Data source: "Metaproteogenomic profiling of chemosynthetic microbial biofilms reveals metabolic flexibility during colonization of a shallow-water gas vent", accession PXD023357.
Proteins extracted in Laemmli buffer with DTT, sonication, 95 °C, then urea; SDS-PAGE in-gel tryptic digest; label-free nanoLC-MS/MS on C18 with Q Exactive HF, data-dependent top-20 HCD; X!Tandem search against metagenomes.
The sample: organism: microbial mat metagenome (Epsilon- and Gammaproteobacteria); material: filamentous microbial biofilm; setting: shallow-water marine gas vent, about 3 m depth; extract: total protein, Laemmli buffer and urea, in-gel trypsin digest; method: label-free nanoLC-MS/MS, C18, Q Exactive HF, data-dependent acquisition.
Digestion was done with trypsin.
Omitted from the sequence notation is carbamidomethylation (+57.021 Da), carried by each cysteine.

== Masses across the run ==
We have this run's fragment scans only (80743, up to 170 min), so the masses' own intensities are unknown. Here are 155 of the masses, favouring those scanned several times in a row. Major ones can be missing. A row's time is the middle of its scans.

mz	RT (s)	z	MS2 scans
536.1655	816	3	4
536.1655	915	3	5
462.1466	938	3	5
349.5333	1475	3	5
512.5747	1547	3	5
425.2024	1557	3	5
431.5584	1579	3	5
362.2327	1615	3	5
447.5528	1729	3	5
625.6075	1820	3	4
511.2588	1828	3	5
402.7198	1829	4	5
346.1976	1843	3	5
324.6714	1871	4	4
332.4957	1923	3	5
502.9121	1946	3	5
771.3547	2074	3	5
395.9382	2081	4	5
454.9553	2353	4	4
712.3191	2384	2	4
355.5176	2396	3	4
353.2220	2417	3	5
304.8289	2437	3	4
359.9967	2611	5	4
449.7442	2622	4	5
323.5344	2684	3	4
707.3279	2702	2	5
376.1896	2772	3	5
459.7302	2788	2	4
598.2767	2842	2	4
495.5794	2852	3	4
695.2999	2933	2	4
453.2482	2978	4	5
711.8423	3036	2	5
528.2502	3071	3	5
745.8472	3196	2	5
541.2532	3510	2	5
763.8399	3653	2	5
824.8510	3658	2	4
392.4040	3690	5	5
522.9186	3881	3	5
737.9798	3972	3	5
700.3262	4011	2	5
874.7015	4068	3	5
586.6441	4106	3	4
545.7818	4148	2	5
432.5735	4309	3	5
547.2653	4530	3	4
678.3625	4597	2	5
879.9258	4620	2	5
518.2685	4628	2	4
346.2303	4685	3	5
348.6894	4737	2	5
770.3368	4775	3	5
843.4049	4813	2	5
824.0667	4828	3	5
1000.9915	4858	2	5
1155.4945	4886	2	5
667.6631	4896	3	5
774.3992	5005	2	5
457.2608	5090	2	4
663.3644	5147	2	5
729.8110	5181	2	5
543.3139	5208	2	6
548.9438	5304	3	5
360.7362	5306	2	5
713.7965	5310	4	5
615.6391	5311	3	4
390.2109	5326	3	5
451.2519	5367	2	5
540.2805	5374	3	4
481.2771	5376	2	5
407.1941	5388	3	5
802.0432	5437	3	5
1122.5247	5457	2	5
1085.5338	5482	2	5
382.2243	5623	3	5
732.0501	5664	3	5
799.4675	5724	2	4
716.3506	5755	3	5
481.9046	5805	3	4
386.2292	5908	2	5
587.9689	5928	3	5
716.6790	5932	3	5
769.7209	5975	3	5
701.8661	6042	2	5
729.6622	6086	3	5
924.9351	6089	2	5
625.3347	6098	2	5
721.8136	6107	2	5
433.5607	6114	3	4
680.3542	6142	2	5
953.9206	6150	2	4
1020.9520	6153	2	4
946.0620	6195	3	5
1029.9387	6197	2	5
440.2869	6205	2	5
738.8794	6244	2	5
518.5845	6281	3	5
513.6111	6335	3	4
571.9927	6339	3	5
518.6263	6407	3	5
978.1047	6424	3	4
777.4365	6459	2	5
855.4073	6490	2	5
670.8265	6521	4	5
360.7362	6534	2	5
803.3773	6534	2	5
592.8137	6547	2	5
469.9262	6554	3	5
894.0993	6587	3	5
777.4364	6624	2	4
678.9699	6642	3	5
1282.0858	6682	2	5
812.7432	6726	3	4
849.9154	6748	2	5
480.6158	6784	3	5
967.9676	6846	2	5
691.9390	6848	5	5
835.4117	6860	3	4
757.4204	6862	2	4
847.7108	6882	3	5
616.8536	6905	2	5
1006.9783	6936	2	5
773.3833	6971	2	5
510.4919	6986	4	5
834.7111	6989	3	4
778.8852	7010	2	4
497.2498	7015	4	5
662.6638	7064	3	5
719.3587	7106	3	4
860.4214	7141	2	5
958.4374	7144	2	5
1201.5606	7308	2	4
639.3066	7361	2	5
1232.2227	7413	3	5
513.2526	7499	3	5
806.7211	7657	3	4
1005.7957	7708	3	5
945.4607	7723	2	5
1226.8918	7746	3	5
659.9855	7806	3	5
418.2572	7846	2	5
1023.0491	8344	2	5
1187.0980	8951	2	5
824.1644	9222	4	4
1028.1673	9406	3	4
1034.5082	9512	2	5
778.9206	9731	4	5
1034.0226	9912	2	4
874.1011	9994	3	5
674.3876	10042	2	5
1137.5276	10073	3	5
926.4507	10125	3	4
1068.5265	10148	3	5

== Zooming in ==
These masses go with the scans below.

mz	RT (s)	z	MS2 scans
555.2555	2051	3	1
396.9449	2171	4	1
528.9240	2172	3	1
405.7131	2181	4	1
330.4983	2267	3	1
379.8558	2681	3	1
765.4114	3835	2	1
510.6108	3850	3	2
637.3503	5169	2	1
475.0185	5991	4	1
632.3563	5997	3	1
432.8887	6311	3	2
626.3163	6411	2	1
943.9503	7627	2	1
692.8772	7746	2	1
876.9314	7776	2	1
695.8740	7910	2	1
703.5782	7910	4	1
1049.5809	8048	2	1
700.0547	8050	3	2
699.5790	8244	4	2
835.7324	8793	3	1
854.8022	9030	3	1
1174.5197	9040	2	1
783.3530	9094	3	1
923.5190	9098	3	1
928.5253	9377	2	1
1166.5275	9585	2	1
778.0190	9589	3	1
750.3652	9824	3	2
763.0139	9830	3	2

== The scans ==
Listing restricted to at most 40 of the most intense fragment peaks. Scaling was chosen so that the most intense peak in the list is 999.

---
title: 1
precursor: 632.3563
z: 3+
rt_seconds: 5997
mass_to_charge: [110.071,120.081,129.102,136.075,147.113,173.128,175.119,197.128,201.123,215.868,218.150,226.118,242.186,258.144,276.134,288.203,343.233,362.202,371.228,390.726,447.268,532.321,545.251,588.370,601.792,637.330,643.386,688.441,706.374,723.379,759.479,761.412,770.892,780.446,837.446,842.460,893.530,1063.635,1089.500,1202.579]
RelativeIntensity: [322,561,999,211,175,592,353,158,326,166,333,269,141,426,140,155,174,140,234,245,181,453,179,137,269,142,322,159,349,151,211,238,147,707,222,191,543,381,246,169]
First choice: LKLEPTKENPLDIADAK
Posterior probability: 90%
Explained peaks: 129.10 is y1-H2O+, 706.37 is y13++, 218.15 is y2+, 201.12 is y2-NH3+, 842.46 is y8+, 147.11 is y1+, 770.89 is y14++, 242.19 is b2+

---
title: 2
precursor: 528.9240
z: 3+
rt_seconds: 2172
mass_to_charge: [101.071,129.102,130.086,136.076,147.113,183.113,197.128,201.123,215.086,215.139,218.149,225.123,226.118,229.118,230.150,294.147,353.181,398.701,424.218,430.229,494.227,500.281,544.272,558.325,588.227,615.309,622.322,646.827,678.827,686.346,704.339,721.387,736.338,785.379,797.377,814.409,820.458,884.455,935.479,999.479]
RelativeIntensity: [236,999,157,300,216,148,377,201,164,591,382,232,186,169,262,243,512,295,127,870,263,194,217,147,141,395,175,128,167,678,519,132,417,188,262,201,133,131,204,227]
First choice: IDDNKDVYKAEM[+15.9949]K
Posterior probability: 99%
Explained peaks: 129.10 is y1-H2O+, 430.23 is y4-CH4SO+, 704.34 is y12-CH4SO++, 736.34 is y12++, 136.08 is immonium Y, 494.23 is y4+, 230.15 is y2-CH4SO+, 294.15 is y2+, 999.48 is y8+, 147.11 is y1+, 935.48 is y8-CH4SO+, 201.12 is a2+, 785.38 is y6+, 622.32 is y5+, 229.12 is b2+, 678.83 is y11++, 130.09 is y1-NH3+, 558.33 is y5-CH4SO+, 820.46 is y7-CH4SO+, 721.39 is y6-CH4SO+, 884.46 is y7+, 646.83 is y11-CH4SO++

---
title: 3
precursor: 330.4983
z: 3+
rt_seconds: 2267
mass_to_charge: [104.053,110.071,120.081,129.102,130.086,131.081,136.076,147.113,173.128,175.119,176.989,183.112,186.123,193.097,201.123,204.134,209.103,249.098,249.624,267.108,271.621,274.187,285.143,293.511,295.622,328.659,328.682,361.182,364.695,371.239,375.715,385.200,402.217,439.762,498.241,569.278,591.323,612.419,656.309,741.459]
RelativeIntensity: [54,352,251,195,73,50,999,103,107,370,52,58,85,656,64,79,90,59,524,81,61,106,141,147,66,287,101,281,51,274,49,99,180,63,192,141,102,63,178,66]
First choice: GYISAHADR
Posterior probability: 99%
Explained peaks: 136.08 is immonium Y, 193.10 is a2+, 249.62 is y4++, 175.12 is y1+, 110.07 is immonium H, 328.66 is y6++, 361.18 is y3+, 498.24 is y4+, 656.31 is y6+, 285.14 is y5++, 569.28 is y5+, 173.13 is internal-IS-CO, 385.20 is y7++, 209.10 is internal-AH, 201.12 is internal-IS, 183.11 is internal-IS-H2O

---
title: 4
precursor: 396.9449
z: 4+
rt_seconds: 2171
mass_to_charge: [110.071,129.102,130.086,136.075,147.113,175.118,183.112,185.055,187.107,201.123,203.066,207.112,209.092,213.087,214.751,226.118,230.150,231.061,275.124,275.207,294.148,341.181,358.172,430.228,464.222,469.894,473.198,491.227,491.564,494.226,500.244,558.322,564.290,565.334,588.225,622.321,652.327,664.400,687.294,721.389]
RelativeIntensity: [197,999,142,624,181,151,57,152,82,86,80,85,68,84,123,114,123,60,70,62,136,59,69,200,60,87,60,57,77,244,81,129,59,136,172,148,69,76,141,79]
Same neutral mass as scan 2, in a different charge state and at about the same time. The peaks in common include that scan's y1+, y2+, y4+ and y5+.
First choice: IDDNKDVYKAEM[+15.9949]K
Posterior probability: 99%
Explained peaks: 129.10 is y1-H2O+, 136.08 is immonium Y, 494.23 is y4+, 430.23 is y4-CH4SO+, 147.11 is y1+, 622.32 is y5+, 130.09 is y1-NH3+, 294.15 is y2+, 558.32 is y5-CH4SO+, 230.15 is y2-CH4SO+, 201.12 is a2+, 500.24 is y8++, 721.39 is y6-CH4SO+, 491.56 is y12+++ isotope, 358.17 is internal-DNK, 473.20 is internal-DDNK, 564.29 is y9++, 491.23 is y12+++

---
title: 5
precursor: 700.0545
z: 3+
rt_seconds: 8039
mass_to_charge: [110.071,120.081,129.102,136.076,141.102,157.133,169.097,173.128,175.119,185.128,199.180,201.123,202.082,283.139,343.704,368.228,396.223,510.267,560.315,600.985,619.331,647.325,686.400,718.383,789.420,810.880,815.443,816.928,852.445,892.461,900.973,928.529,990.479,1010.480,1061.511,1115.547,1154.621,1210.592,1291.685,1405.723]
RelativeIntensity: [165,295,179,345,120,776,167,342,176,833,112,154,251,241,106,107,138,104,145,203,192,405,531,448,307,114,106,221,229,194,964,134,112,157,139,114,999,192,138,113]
First choice: AIIPANINHPELEPMIIGR
Posterior probability: 99%
Explained peaks: 1154.62 is y10+, 900.97 is y16++, 185.13 is b2+, 157.13 is a2+, 686.40 is y6+, 647.33 is internal-PANINH, 283.14 is internal-PAN, 852.45 is y15++, 816.93 is y14++, 600.99 is y16+++, 892.46 is y16-NH3++, 175.12 is y1+, 169.10 is internal-PA, 110.07 is immonium H, 396.22 is internal-IPAN, 1291.69 is y11+, 928.53 is y8+, 141.10 is internal-PA-CO, 1405.72 is y12+, 343.70 is y6++, 815.44 is y7+, 510.27 is internal-PANIN

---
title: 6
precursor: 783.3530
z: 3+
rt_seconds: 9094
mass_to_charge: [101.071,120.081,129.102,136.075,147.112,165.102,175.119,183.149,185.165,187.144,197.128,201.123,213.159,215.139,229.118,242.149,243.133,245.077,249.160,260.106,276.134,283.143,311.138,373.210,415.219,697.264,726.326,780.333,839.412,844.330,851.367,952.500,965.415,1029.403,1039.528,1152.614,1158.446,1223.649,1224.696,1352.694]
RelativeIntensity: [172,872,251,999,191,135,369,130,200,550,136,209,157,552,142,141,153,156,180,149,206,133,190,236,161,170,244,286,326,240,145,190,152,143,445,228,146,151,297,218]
First choice: FQSLYFYLQENAFEM[+15.9949]MDR
Posterior probability: 60%
Could also be: FQSLYFYLQENAFEMM[+15.9949]DR [30%]
Same sequence; the site is what is uncertain.
Explained peaks, taking the likeliest candidate: 136.08 is immonium Y, 120.08 is immonium F, 175.12 is y1+, 780.33 is y6-CH4SO+, 844.33 is y6+, 276.13 is b2+, 101.07 is immonium Q, 697.26 is y5+, 965.42 is y8-CH4SO+, 1158.45 is y9+, 851.37 is y7-CH4SO+, 1029.40 is y8+

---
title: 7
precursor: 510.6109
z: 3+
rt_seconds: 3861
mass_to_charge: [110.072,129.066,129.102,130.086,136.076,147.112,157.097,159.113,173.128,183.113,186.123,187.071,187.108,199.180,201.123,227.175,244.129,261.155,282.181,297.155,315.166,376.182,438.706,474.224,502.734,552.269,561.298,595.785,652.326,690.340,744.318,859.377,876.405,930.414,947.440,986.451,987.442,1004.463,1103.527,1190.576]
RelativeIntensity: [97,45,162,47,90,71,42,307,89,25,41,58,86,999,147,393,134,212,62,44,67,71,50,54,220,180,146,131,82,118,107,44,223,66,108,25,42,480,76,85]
First choice: IIISVGAGEEGKDNK
Posterior probability: 99%
Explained peaks: 199.18 is a2+, 1004.46 is y10+, 227.18 is b2+, 159.11 is internal-SV-CO, 876.41 is y8+, 502.73 is y10++, 261.16 is y2+, 552.27 is y11++, 129.10 is y1-H2O+, 201.12 is internal-IS, 561.30 is y5+, 244.13 is y2-NH3+, 595.79 is y12++, 690.34 is y6+, 947.44 is y9+, 173.13 is internal-IS-CO, 187.11 is internal-SV, 652.33 is y13++, 1103.53 is y11+, 147.11 is y1+, 376.18 is y3+, 315.17 is internal-EGK, 930.41 is y9-NH3+, 187.07 is internal-GE, 474.22 is y9++, 438.71 is y8++, 130.09 is y1-NH3+, 129.07 is internal-GA, 297.16 is internal-EGK-H2O, 859.38 is y8-NH3+, 987.44 is y10-NH3+, 157.10 is internal-VG, 186.12 is internal-GK, 183.11 is internal-IS-H2O, 986.45 is y10-H2O+

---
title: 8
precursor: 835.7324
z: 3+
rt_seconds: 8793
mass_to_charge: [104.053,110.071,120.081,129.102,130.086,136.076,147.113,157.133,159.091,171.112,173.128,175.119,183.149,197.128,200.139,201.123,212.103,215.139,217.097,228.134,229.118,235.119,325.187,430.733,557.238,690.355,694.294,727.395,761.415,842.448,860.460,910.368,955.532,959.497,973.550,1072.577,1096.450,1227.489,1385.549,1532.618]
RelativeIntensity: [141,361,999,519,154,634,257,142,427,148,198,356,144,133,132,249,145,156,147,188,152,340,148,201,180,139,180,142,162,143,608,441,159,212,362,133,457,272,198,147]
First choice: HPNIVELGIFSAMWSEHCSYK
Posterior probability: 80%
Could also be: HPNIVEIGIFSAMWSEHCSYK [10%]
These differ only by I and L, which have the same mass.
Explained peaks, taking the likeliest candidate: 120.08 is immonium F, 136.08 is immonium Y, 860.46 is b8+, 129.10 is y1-H2O+, 1096.45 is y8+, 910.37 is y7+, 159.09 is immonium W, 973.55 is b9+, 110.07 is immonium H, 235.12 is b2+, 1227.49 is y9+, 147.11 is y1+, 201.12 is internal-VE-CO, 430.73 is b8++, 1385.55 is y11+, 228.13 is internal-NI, 557.24 is y4+, 694.29 is y5+, 955.53 is b9-H2O+, 130.09 is y1-NH3+, 229.12 is internal-VE, 171.11 is internal-LG, 325.19 is internal-PNI, 1532.62 is y12+, 212.10 is internal-PN, 842.45 is b8-H2O+, 104.05 is immonium M, 690.36 is b6+, 200.14 is internal-NI-CO

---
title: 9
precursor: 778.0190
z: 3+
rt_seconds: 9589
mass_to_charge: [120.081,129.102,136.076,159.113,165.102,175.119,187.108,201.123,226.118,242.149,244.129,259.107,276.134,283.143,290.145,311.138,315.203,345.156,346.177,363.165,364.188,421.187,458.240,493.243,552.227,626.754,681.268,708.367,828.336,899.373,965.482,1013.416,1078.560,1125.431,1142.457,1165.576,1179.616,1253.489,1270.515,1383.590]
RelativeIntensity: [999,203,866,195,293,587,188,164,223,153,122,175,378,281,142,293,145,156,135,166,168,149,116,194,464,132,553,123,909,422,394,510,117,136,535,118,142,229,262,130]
First choice: FQSLYFYLQENAFEMMDR
Posterior probability: 99%
Explained peaks: 120.08 is immonium F, 828.34 is y6+, 136.08 is immonium Y, 175.12 is y1+, 681.27 is y5+, 1142.46 is y9+, 1013.42 is y8+, 552.23 is y4+, 899.37 is y7+, 276.13 is b2+, 311.14 is internal-YF, 283.14 is internal-YF-CO, 1270.52 is y10+, 1253.49 is y10-NH3+, 259.11 is b2-NH3+, 364.19 is internal-SLY, 363.17 is b3+, 201.12 is internal-SL, 345.16 is b3-H2O+, 242.15 is internal-LQ, 421.19 is y3+, 290.15 is y2+, 1125.43 is y9-NH3+, 346.18 is internal-SLY-H2O, 626.75 is y10-H2O++, 1383.59 is y11+, 458.24 is b4-H2O+

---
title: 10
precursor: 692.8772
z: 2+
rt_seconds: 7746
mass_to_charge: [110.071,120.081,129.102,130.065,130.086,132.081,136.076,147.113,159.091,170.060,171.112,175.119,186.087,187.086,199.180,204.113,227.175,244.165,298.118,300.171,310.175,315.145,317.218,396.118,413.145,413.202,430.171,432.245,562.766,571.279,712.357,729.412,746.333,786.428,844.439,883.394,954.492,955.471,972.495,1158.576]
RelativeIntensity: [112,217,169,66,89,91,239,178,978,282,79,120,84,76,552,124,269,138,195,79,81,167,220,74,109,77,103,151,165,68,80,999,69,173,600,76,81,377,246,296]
First choice: unassigned

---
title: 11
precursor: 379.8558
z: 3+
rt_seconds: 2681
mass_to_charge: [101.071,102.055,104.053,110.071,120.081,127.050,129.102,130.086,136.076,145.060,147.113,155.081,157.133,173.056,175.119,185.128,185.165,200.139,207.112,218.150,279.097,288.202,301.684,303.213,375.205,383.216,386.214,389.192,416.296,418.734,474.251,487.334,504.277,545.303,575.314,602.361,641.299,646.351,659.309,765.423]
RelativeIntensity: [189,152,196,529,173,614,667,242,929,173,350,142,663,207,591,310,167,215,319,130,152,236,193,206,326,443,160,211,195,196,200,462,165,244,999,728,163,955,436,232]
First choice: GDEAYDAIKR
Posterior probability: 99%
Explained peaks: 136.08 is immonium Y, 602.36 is y5+, 175.12 is y1+, 487.33 is y4+, 383.22 is y6++, 765.42 is y6+, 200.14 is y3-NH3++, 173.06 is b2+, 303.21 is y2+, 474.25 is y8-H2O++, 418.73 is y7++, 416.30 is y3+, 301.68 is y5++, 145.06 is a2+, 102.06 is immonium E

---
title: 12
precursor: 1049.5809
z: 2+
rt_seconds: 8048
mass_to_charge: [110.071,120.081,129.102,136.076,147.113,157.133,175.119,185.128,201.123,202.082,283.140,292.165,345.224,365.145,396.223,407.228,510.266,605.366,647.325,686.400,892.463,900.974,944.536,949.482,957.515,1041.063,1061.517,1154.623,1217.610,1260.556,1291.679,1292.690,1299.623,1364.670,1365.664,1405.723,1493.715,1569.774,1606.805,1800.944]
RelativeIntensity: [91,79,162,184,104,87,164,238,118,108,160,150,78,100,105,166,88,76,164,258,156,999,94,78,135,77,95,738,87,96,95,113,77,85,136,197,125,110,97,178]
Same neutral mass as scan 5, at another charge and at about the same time. Shared peaks include that scan's b2+, y1+, y6+, y10+, y11+, y12+ and y16++.
First choice: AIIPANINHPELEPMIIGR
Posterior probability: 90%
Explained peaks: 900.97 is y16++, 1154.62 is y10+, 686.40 is y6+, 185.13 is b2+, 1405.72 is y12+, 1800.94 is y16+, 175.12 is y1+, 647.33 is internal-PANINH, 283.14 is internal-PAN, 892.46 is y16-NH3++, 957.52 is y17++, 1292.69 is y11+ isotope, 396.22 is internal-IPAN, 1291.68 is y11+, 944.54 is b9+, 110.07 is immonium H, 510.27 is internal-PANIN, 157.13 is a2+, 345.22 is y3+, 1041.06 is precursor-NH3++

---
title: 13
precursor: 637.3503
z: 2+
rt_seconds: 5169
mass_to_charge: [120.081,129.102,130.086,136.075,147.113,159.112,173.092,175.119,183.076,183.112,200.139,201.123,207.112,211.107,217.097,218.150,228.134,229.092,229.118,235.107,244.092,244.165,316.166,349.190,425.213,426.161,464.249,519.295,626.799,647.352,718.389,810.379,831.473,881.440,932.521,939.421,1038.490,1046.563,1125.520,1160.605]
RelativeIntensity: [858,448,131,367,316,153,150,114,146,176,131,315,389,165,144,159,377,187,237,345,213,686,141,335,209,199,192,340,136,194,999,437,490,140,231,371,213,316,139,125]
First choice: INNTIAQGIMAK
Posterior probability: 99%
Explained peaks: 718.39 is y7+, 831.47 is y8+, 129.10 is y1-H2O+, 228.13 is b2+, 519.30 is y5+, 349.19 is y3+, 1046.56 is y10+, 147.11 is y1+, 201.12 is y2-NH3+, 932.52 is y9+, 425.21 is b4-H2O+, 647.35 is y6+, 229.09 is internal-NN, 211.11 is b2-NH3+, 218.15 is y2+, 316.17 is internal-IMA, 200.14 is a2+, 130.09 is y1-NH3+, 1160.61 is y11+

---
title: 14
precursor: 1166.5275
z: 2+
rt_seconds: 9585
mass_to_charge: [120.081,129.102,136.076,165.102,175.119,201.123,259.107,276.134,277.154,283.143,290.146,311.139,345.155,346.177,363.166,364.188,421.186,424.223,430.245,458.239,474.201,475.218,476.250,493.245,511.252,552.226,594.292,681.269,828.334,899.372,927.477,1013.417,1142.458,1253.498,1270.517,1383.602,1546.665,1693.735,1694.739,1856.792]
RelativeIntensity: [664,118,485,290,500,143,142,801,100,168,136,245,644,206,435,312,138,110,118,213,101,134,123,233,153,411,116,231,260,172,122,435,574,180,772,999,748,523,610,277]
The same neutral mass as scan 9, in a different charge state and at about the same time. Recurring here: scan 9's y4+, y5+, y6+, y7+, y8+, y9+, y10+ and y11+.
First choice: FQSLYFYLQENAFEMMDR
Posterior probability: 99%
Explained peaks: 1383.60 is y11+, 276.13 is b2+, 1270.52 is y10+, 1546.67 is y12+, 120.08 is immonium F, 345.16 is b3-H2O+, 1694.74 is y13+ isotope, 1142.46 is y9+, 1693.74 is y13+, 175.12 is y1+, 136.08 is immonium Y, 363.17 is b3+, 1013.42 is y8+, 552.23 is y4+, 364.19 is internal-SLY, 1856.79 is y14+, 828.33 is y6+, 311.14 is internal-YF, 681.27 is y5+, 458.24 is b4-H2O+, 346.18 is internal-SLY-H2O, 1253.50 is y10-NH3+, 899.37 is y7+, 283.14 is internal-YF-CO, 511.25 is internal-SLYF, 201.12 is internal-SL, 259.11 is b2-NH3+, 421.19 is y3+, 290.15 is y2+, 476.25 is b4+, 424.22 is internal-LYF, 474.20 is internal-YFY, 277.15 is internal-LY

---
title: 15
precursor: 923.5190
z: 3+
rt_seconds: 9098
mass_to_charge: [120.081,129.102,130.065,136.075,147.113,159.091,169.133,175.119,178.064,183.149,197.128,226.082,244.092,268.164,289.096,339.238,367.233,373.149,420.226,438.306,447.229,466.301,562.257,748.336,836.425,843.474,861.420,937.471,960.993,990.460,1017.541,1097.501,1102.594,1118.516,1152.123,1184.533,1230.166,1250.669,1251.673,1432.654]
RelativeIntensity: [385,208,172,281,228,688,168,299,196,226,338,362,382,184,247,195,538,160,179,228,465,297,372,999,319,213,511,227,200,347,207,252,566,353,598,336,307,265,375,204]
First choice: VPLGVVGIIYESRPNVTIDAAALCLK
Posterior probability: 90%
Explained peaks: 1152.12 is y21++, 1102.59 is y20++, 367.23 is b4+, 197.13 is b2+, 1230.17 is y23++, 466.30 is b5+, 136.08 is immonium Y, 438.31 is a5+, 147.11 is y1+, 129.10 is y1-H2O+, 1017.54 is y18++, 960.99 is y17++, 339.24 is a4+, 268.16 is internal-PLG, 420.23 is y3+, 169.13 is a2+

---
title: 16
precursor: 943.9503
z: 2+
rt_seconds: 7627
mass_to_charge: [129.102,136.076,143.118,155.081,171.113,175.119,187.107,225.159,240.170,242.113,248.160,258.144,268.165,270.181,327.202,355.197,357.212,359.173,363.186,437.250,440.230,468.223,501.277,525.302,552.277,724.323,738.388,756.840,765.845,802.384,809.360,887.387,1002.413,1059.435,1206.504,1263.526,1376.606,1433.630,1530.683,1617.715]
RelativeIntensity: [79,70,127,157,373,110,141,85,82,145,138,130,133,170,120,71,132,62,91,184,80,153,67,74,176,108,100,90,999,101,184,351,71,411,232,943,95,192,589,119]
First choice: VAVSPGIGFGDYGDDYVR
Posterior probability: 99%
Explained peaks: 765.85 is y14++, 1263.53 is y11+, 1530.68 is y14+, 1059.44 is y9+, 171.11 is b2+, 887.39 is y7+, 1206.50 is y10+, 1433.63 is y13+, 809.36 is y15++, 437.25 is y3+, 552.28 is y4+, 270.18 is b3+, 155.08 is internal-PG, 242.11 is internal-SPG, 187.11 is internal-VS, 268.17 is internal-PGI, 357.21 is b4+, 258.14 is internal-AVS, 143.12 is a2+, 1617.72 is y15+, 175.12 is y1+, 724.32 is y6+, 1376.61 is y12+, 756.84 is y14-H2O++, 355.20 is internal-AVSP, 1002.41 is y8+, 136.08 is immonium Y

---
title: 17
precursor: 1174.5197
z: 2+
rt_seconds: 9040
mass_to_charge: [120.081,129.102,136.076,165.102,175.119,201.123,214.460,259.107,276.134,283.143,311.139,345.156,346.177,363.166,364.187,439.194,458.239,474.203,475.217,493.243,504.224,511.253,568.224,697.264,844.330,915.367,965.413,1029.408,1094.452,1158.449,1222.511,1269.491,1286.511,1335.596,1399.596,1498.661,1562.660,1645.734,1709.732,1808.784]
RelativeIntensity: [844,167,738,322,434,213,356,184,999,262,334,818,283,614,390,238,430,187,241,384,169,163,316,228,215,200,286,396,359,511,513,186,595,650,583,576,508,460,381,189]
Relative to scan 14, this peptide measures about 15.98 Da heavier. Shared peaks include that scan's b2+, b3+ and y1+. Moved by the same mass: scan 14's y4+ to 568.22, y5+ to 697.26, y6+ to 844.33, y7+ to 915.37, y8+ to 1029.41.
First choice: FQSLYFYLQENAFEM[+15.9949]MDR
Posterior probability: 50%
Could also be: FQSLYFYLQENAFEMM[+15.9949]DR [50%]
Same sequence; the site is what is uncertain.
Explained peaks, taking the likeliest candidate: 276.13 is b2+, 120.08 is immonium F, 345.16 is b3-H2O+, 136.08 is immonium Y, 1335.60 is y11-CH4SO+, 363.17 is b3+, 1286.51 is y10+, 1399.60 is y11+, 1498.66 is y12-CH4SO+, 1222.51 is y10-CH4SO+, 1158.45 is y9+, 1562.66 is y12+, 1645.73 is y13-CH4SO+, 175.12 is y1+, 458.24 is b4-H2O+, 1029.41 is y8+, 364.19 is internal-SLY, 1709.73 is y13+, 1094.45 is y9-CH4SO+, 311.14 is internal-YF, 568.22 is y4+, 965.41 is y8-CH4SO+, 346.18 is internal-SLY-H2O, 283.14 is internal-YF-CO, 697.26 is y5+, 844.33 is y6+, 201.12 is internal-SL, 915.37 is y7+, 1808.78 is y14-CH4SO+, 474.20 is internal-YFY, 1269.49 is y10-NH3+, 259.11 is b2-NH3+, 504.22 is y4-CH4SO+, 511.25 is internal-SLYF

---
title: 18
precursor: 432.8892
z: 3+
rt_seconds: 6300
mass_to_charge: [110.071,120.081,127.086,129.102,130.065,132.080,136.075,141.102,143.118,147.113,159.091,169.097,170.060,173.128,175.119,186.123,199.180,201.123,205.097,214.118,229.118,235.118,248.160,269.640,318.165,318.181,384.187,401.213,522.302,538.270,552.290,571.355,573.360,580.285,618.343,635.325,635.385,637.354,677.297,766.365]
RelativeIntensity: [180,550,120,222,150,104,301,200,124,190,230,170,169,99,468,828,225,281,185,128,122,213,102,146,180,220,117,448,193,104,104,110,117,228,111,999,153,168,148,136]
First choice: NVFGLMPHPER
Posterior probability: 99%
Explained peaks: 635.33 is y5+, 186.12 is a2+, 120.08 is immonium F, 175.12 is y1+, 401.21 is y3+, 318.18 is internal-FGL, 235.12 is internal-PH, 205.10 is internal-FG, 110.07 is immonium H, 318.17 is y5++, 269.64 is y4++, 766.37 is y6+, 214.12 is b2+, 384.19 is y3-NH3+, 538.27 is y4+

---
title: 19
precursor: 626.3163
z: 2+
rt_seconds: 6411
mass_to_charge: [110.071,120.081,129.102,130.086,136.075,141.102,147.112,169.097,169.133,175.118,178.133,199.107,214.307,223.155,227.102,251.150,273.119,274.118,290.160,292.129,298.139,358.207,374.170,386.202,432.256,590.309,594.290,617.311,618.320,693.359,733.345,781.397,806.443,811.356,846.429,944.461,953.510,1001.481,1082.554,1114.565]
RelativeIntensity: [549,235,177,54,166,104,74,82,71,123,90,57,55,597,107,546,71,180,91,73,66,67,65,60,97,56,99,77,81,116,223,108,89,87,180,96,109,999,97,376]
First choice: HLGYSWLYGR
Posterior probability: 99%
Explained peaks: 1001.48 is y8+, 223.16 is a2+, 110.07 is immonium H, 251.15 is b2+, 1114.57 is y9+, 274.12 is internal-SW, 136.08 is immonium Y, 175.12 is y1+, 781.40 is y6+, 944.46 is y7+, 290.16 is b3-H2O+, 617.31 is precursor-H2O++

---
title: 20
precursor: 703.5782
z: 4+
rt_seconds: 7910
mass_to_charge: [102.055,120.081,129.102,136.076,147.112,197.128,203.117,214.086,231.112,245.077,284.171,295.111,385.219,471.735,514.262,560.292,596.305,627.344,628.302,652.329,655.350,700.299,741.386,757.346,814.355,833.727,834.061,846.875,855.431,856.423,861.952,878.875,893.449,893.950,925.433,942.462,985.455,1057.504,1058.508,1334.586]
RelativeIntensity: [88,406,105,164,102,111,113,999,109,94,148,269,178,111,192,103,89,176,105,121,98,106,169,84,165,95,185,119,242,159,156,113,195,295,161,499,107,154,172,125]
First choice: no peptide assigned

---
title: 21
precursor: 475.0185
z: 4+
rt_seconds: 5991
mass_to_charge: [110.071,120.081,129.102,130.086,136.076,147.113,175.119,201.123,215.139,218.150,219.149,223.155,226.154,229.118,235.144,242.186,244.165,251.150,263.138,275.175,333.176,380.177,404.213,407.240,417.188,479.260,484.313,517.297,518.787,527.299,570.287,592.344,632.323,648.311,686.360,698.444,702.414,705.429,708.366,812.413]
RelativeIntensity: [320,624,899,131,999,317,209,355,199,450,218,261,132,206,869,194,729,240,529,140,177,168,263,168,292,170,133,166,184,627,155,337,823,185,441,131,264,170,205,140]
First choice: LKLEPTKENPLDIADAK selected as M+2
Posterior probability: 99%
Explained peaks: 129.10 is y1-H2O+, 632.32 is y6+, 527.30 is b9++, 218.15 is y2+, 201.12 is y2-NH3+, 147.11 is y1+, 404.21 is y4+, 242.19 is b2+, 518.79 is b9-NH3++, 333.18 is y3+, 517.30 is y5+, 570.29 is internal-PTKEN, 484.31 is b4+, 130.09 is y1-NH3+

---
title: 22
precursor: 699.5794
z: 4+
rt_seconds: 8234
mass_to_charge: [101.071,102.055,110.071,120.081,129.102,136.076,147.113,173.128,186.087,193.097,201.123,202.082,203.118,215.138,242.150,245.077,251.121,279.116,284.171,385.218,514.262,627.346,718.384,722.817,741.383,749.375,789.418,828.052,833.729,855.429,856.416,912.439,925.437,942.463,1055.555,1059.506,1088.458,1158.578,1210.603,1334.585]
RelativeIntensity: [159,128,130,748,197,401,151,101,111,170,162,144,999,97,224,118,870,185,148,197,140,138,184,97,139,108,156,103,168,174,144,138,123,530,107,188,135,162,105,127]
First choice: no reliable match

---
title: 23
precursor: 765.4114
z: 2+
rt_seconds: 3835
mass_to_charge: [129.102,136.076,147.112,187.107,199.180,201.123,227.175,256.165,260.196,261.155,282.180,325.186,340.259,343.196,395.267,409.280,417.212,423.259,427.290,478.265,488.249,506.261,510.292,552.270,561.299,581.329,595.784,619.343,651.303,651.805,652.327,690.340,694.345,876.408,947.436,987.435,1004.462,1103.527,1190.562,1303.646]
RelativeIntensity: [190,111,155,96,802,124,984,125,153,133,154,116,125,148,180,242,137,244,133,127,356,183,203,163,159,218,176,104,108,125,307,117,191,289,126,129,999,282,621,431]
The same neutral mass as scan 7, in a different charge state and at about the same time. Shared peaks include scan 7's y6+, y8+, y9+, y10+, y11+, y11++, y12++ and y13++.
First choice: IIISVGAGEEGKDNK
Posterior probability: 99%
Explained peaks: 1004.46 is y10+, 227.18 is b2+, 199.18 is a2+, 1190.56 is y12+, 1303.65 is y13+, 652.33 is y13++, 876.41 is y8+, 1103.53 is y11+, 409.28 is b4-H2O+, 129.10 is y1-H2O+, 595.78 is y12++, 552.27 is y11++, 561.30 is y5+, 147.11 is y1+, 261.16 is y2+, 427.29 is b4+, 987.44 is y10-NH3+, 947.44 is y9+, 340.26 is b3+, 201.12 is internal-IS, 690.34 is y6+, 187.11 is internal-SV

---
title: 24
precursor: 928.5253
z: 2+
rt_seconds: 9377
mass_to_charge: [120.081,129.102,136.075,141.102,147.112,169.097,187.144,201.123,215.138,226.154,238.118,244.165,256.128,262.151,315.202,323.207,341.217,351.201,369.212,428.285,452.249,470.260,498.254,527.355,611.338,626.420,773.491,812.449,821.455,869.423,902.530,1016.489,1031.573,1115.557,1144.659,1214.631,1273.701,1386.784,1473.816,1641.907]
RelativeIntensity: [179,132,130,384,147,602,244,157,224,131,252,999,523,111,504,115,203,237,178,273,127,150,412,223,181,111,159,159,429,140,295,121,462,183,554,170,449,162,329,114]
First choice: LTPASLELEEFVVLAPK
Posterior probability: 99%
Explained peaks: 244.17 is y2+, 169.10 is internal-PA, 1144.66 is y10+, 256.13 is internal-PAS, 315.20 is y3+, 1031.57 is y9+, 1273.70 is y11+, 821.46 is y15++, 498.25 is internal-PASLE, 141.10 is internal-PA-CO, 1473.82 is y13+, 902.53 is y8+, 428.29 is y4+, 238.12 is internal-PAS-H2O, 187.14 is a2+, 215.14 is b2+, 527.36 is y5+, 611.34 is internal-PASLEL, 120.08 is immonium F, 369.21 is internal-PASL, 1386.78 is y12+, 773.49 is y7+, 812.45 is y15-H2O++, 201.12 is internal-SL, 470.26 is b5+, 147.11 is y1+, 129.10 is y1-H2O+, 226.15 is y2-H2O+, 452.25 is b5-H2O+, 1641.91 is y15+, 626.42 is y6+

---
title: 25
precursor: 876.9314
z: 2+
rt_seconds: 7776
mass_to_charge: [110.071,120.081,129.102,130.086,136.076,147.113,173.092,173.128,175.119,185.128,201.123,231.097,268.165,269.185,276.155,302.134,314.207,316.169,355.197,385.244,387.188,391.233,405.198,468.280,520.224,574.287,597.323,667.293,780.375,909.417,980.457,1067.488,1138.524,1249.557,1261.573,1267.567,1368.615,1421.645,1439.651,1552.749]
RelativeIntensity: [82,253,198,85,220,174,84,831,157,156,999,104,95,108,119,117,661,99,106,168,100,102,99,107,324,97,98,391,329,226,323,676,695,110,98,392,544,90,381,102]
First choice: SILATEASAELFDEEK
Posterior probability: 99%
Explained peaks: 201.12 is b2+, 173.13 is a2+, 1138.52 is y10+, 1067.49 is y9+, 314.21 is b3+, 1368.62 is y12+, 1267.57 is y11+, 667.29 is y5+, 1439.65 is y13+, 780.38 is y6+, 520.22 is y4+, 980.46 is y8+, 120.08 is immonium F, 909.42 is y7+, 129.10 is y1-H2O+, 147.11 is y1+, 385.24 is b4+, 185.13 is internal-LA, 276.16 is y2+, 302.13 is internal-ATE, 1249.56 is y11-H2O+, 468.28 is b5-H2O+, 231.10 is internal-TE, 1552.75 is y14+, 387.19 is y3-H2O+, 405.20 is y3+, 597.32 is b6-H2O+, 1421.65 is y13-H2O+, 130.09 is y1-NH3+, 173.09 is internal-AT

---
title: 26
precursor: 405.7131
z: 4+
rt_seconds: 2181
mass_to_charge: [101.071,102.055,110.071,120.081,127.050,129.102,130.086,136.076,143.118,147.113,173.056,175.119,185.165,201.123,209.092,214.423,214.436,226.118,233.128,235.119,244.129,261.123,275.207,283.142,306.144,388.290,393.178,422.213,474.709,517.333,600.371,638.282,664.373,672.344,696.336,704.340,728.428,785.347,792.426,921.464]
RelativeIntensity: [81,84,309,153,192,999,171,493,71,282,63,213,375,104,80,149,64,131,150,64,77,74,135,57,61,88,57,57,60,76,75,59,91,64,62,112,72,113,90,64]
First choice: VIDKDQEGAM[+15.9949]ELKK
Posterior probability: 99%
Explained peaks: 129.10 is y1-H2O+, 185.17 is a2+, 147.11 is y1+, 130.09 is y1-NH3+, 275.21 is y2+, 704.34 is y12++, 664.37 is y5+, 792.43 is y7+, 388.29 is y3+, 102.06 is immonium E, 101.07 is immonium Q, 517.33 is y4+, 600.37 is y5-CH4SO+, 728.43 is y7-CH4SO+, 672.34 is y12-CH4SO++, 921.46 is y8+

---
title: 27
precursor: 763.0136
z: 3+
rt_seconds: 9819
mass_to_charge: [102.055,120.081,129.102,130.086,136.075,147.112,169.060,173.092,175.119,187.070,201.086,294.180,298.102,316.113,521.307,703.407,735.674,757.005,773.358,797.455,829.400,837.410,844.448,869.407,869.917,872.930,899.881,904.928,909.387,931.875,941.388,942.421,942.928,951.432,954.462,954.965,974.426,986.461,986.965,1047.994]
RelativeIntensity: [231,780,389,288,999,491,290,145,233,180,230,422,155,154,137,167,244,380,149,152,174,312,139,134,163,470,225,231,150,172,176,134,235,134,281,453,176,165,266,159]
First choice: EGEYANLSEM[+15.9949]ALQYLGGIFK and a calcium ion in place of two protons (+37.947 Da), position not fixed by the fragments
Posterior probability: 40%
Explained peaks: 136.08 is immonium Y, 120.08 is immonium F, 147.11 is y1+, 872.93 is y16-CH4SO++, 954.97 is y17-CH4SO++ isotope, 294.18 is y2+, 129.10 is y1-H2O+, 757.01 is precursor-H2O+++, 837.41 is y15-CH4SO++, 169.06 is b2-H2O+, 130.09 is y1-NH3+, 954.46 is y17-CH4SO++, 986.97 is y17++ isotope, 904.93 is y16++, 102.06 is a1+, 187.07 is b2+, 986.46 is y17++, 298.10 is b3-H2O+, 316.11 is b3+, 797.46 is y7+, 521.31 is y5+, 869.41 is y15++

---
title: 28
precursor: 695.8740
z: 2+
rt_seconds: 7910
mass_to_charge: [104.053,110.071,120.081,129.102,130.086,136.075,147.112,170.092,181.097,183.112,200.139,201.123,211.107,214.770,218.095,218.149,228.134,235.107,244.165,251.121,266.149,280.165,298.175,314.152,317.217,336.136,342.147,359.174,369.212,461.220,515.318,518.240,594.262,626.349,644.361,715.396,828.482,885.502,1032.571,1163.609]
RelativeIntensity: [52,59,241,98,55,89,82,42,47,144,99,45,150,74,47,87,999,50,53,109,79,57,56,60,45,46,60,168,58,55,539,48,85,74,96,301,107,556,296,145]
First choice: LNMFGLAEPTVAK
Posterior probability: 99%
Explained peaks: 228.13 is b2+, 885.50 is y9+, 515.32 is y5+, 715.40 is y7+, 1032.57 is y10+, 120.08 is immonium F, 359.17 is b3+, 211.11 is b2-NH3+, 1163.61 is y11+, 828.48 is y8+, 200.14 is a2+, 129.10 is y1-H2O+, 644.36 is y6+, 218.15 is y2+, 147.11 is y1+, 626.35 is y6-H2O+, 342.15 is b3-NH3+, 369.21 is internal-PTVA, 280.17 is internal-PTV-H2O, 298.18 is internal-PTV, 130.09 is y1-NH3+, 104.05 is immonium M, 336.14 is internal-MFG, 317.22 is y3+, 201.12 is y2-NH3+

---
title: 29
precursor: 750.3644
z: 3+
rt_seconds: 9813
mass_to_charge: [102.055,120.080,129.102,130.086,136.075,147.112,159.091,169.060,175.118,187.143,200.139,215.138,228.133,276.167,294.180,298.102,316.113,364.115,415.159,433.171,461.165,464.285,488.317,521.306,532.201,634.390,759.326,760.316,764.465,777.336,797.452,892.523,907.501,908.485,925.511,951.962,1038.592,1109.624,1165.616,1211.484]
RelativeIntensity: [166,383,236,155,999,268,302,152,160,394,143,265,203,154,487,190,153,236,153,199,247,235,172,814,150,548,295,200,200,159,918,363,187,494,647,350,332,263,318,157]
First choice: EGEYANLSEM[+15.9949]ALQYLGGIFK
Posterior probability: 99%
Explained peaks: 136.08 is immonium Y, 797.45 is y7+, 521.31 is y5+, 925.51 is y8+, 634.39 is y6+, 908.49 is y8-NH3+, 294.18 is y2+, 120.08 is immonium F, 1038.59 is y9+, 759.33 is b7-H2O+, 147.11 is y1+, 1109.62 is y10+, 461.17 is b4-H2O+, 129.10 is y1-H2O+, 364.12 is internal-SEM[+15.9949], 464.29 is y4+, 228.13 is internal-NL, 760.32 is b7-NH3+, 298.10 is b3-H2O+, 102.06 is a1+, 777.34 is b7+, 1211.48 is b11+, 130.09 is y1-NH3+, 276.17 is y2-H2O+, 316.11 is b3+, 169.06 is b2-H2O+, 532.20 is b5-H2O+, 200.14 is internal-NL-CO

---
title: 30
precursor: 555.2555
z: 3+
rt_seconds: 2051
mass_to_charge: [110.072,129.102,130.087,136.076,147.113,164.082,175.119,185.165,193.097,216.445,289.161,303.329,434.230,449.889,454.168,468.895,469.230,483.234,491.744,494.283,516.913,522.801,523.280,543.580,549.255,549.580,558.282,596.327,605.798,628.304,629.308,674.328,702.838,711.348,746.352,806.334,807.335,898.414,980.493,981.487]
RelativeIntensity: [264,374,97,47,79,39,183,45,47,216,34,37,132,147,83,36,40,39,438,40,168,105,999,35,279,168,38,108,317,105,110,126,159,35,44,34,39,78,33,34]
First choice: N[+0.9840]GSGHIDDRDHLGNR
Posterior probability: 98%
Explained peaks: 491.74 is y8++, 605.80 is y10++, 549.26 is y9++, 110.07 is immonium H, 175.12 is y1+, 516.91 is y14+++, 549.58 is precursor-NH3+++, 702.84 is y12++, 434.23 is y7++, 674.33 is y11++, 596.33 is y5+, 454.17 is b5+, 746.35 is y13++, 469.23 is y12+++ isotope, 483.23 is y8-NH3++, 468.90 is y12+++, 711.35 is y6+, 289.16 is y2+

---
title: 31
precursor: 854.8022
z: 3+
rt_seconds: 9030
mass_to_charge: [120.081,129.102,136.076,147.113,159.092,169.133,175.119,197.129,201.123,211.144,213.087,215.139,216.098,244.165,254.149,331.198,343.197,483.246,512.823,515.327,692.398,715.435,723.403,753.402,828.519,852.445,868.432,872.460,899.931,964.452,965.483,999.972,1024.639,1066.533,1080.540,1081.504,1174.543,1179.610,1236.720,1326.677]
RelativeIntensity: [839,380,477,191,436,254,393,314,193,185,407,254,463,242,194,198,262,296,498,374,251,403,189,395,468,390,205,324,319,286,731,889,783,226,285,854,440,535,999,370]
First choice: PDKPATLEPMVFPDPVISIAVTPK
Posterior probability: 99%
Explained peaks: 1236.72 is y12+, 120.08 is immonium F, 1024.64 is y10+, 1179.61 is b11+, 512.82 is y10++, 828.52 is y8+, 213.09 is b2+, 715.44 is y7+, 852.45 is b8+, 129.10 is y1-H2O+, 1326.68 is b12+, 197.13 is internal-PV, 1080.54 is b10+, 169.13 is internal-PV-CO, 215.14 is internal-TL, 692.40 is y13++, 244.17 is y2+, 201.12 is internal-IS, 147.11 is y1+, 723.40 is b7+

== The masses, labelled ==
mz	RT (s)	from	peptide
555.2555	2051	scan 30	N[+0.9840]GSGHIDDRDHLGNR
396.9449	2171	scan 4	IDDNKDVYKAEM[+15.9949]K
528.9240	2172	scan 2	IDDNKDVYKAEM[+15.9949]K
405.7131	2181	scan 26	VIDKDQEGAM[+15.9949]ELKK
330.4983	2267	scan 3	GYISAHADR
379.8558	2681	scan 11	GDEAYDAIKR
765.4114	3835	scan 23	IIISVGAGEEGKDNK
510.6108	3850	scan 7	IIISVGAGEEGKDNK
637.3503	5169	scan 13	INNTIAQGIMAK
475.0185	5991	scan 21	LKLEPTKENPLDIADAK selected as M+2
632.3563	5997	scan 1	LKLEPTKENPLDIADAK
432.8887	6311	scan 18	NVFGLMPHPER
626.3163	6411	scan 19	HLGYSWLYGR
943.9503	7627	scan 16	VAVSPGIGFGDYGDDYVR
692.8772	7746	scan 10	not assigned
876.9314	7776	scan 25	SILATEASAELFDEEK
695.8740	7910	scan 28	LNMFGLAEPTVAK
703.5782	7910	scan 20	not assigned
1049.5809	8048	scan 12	AIIPANINHPELEPMIIGR
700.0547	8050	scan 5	AIIPANINHPELEPMIIGR
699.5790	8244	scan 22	not assigned
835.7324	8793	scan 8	HPNIVELGIFSAMWSEHCSYK (I or L uncertain)
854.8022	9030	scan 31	PDKPATLEPMVFPDPVISIAVTPK
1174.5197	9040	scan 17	FQSLYFYLQENAFEM[+15.9949]MDR (site uncertain)
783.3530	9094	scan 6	FQSLYFYLQENAFEM[+15.9949]MDR (site uncertain)
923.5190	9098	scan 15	VPLGVVGIIYESRPNVTIDAAALCLK
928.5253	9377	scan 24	LTPASLELEEFVVLAPK
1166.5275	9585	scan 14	FQSLYFYLQENAFEMMDR
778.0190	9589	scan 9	FQSLYFYLQENAFEMMDR
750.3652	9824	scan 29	EGEYANLSEM[+15.9949]ALQYLGGIFK
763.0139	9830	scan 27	EGEYANLSEM[+15.9949]ALQYLGGIFK, carrying a calcium ion in place of two protons (+37.947 Da) at an undetermined site (only a guess)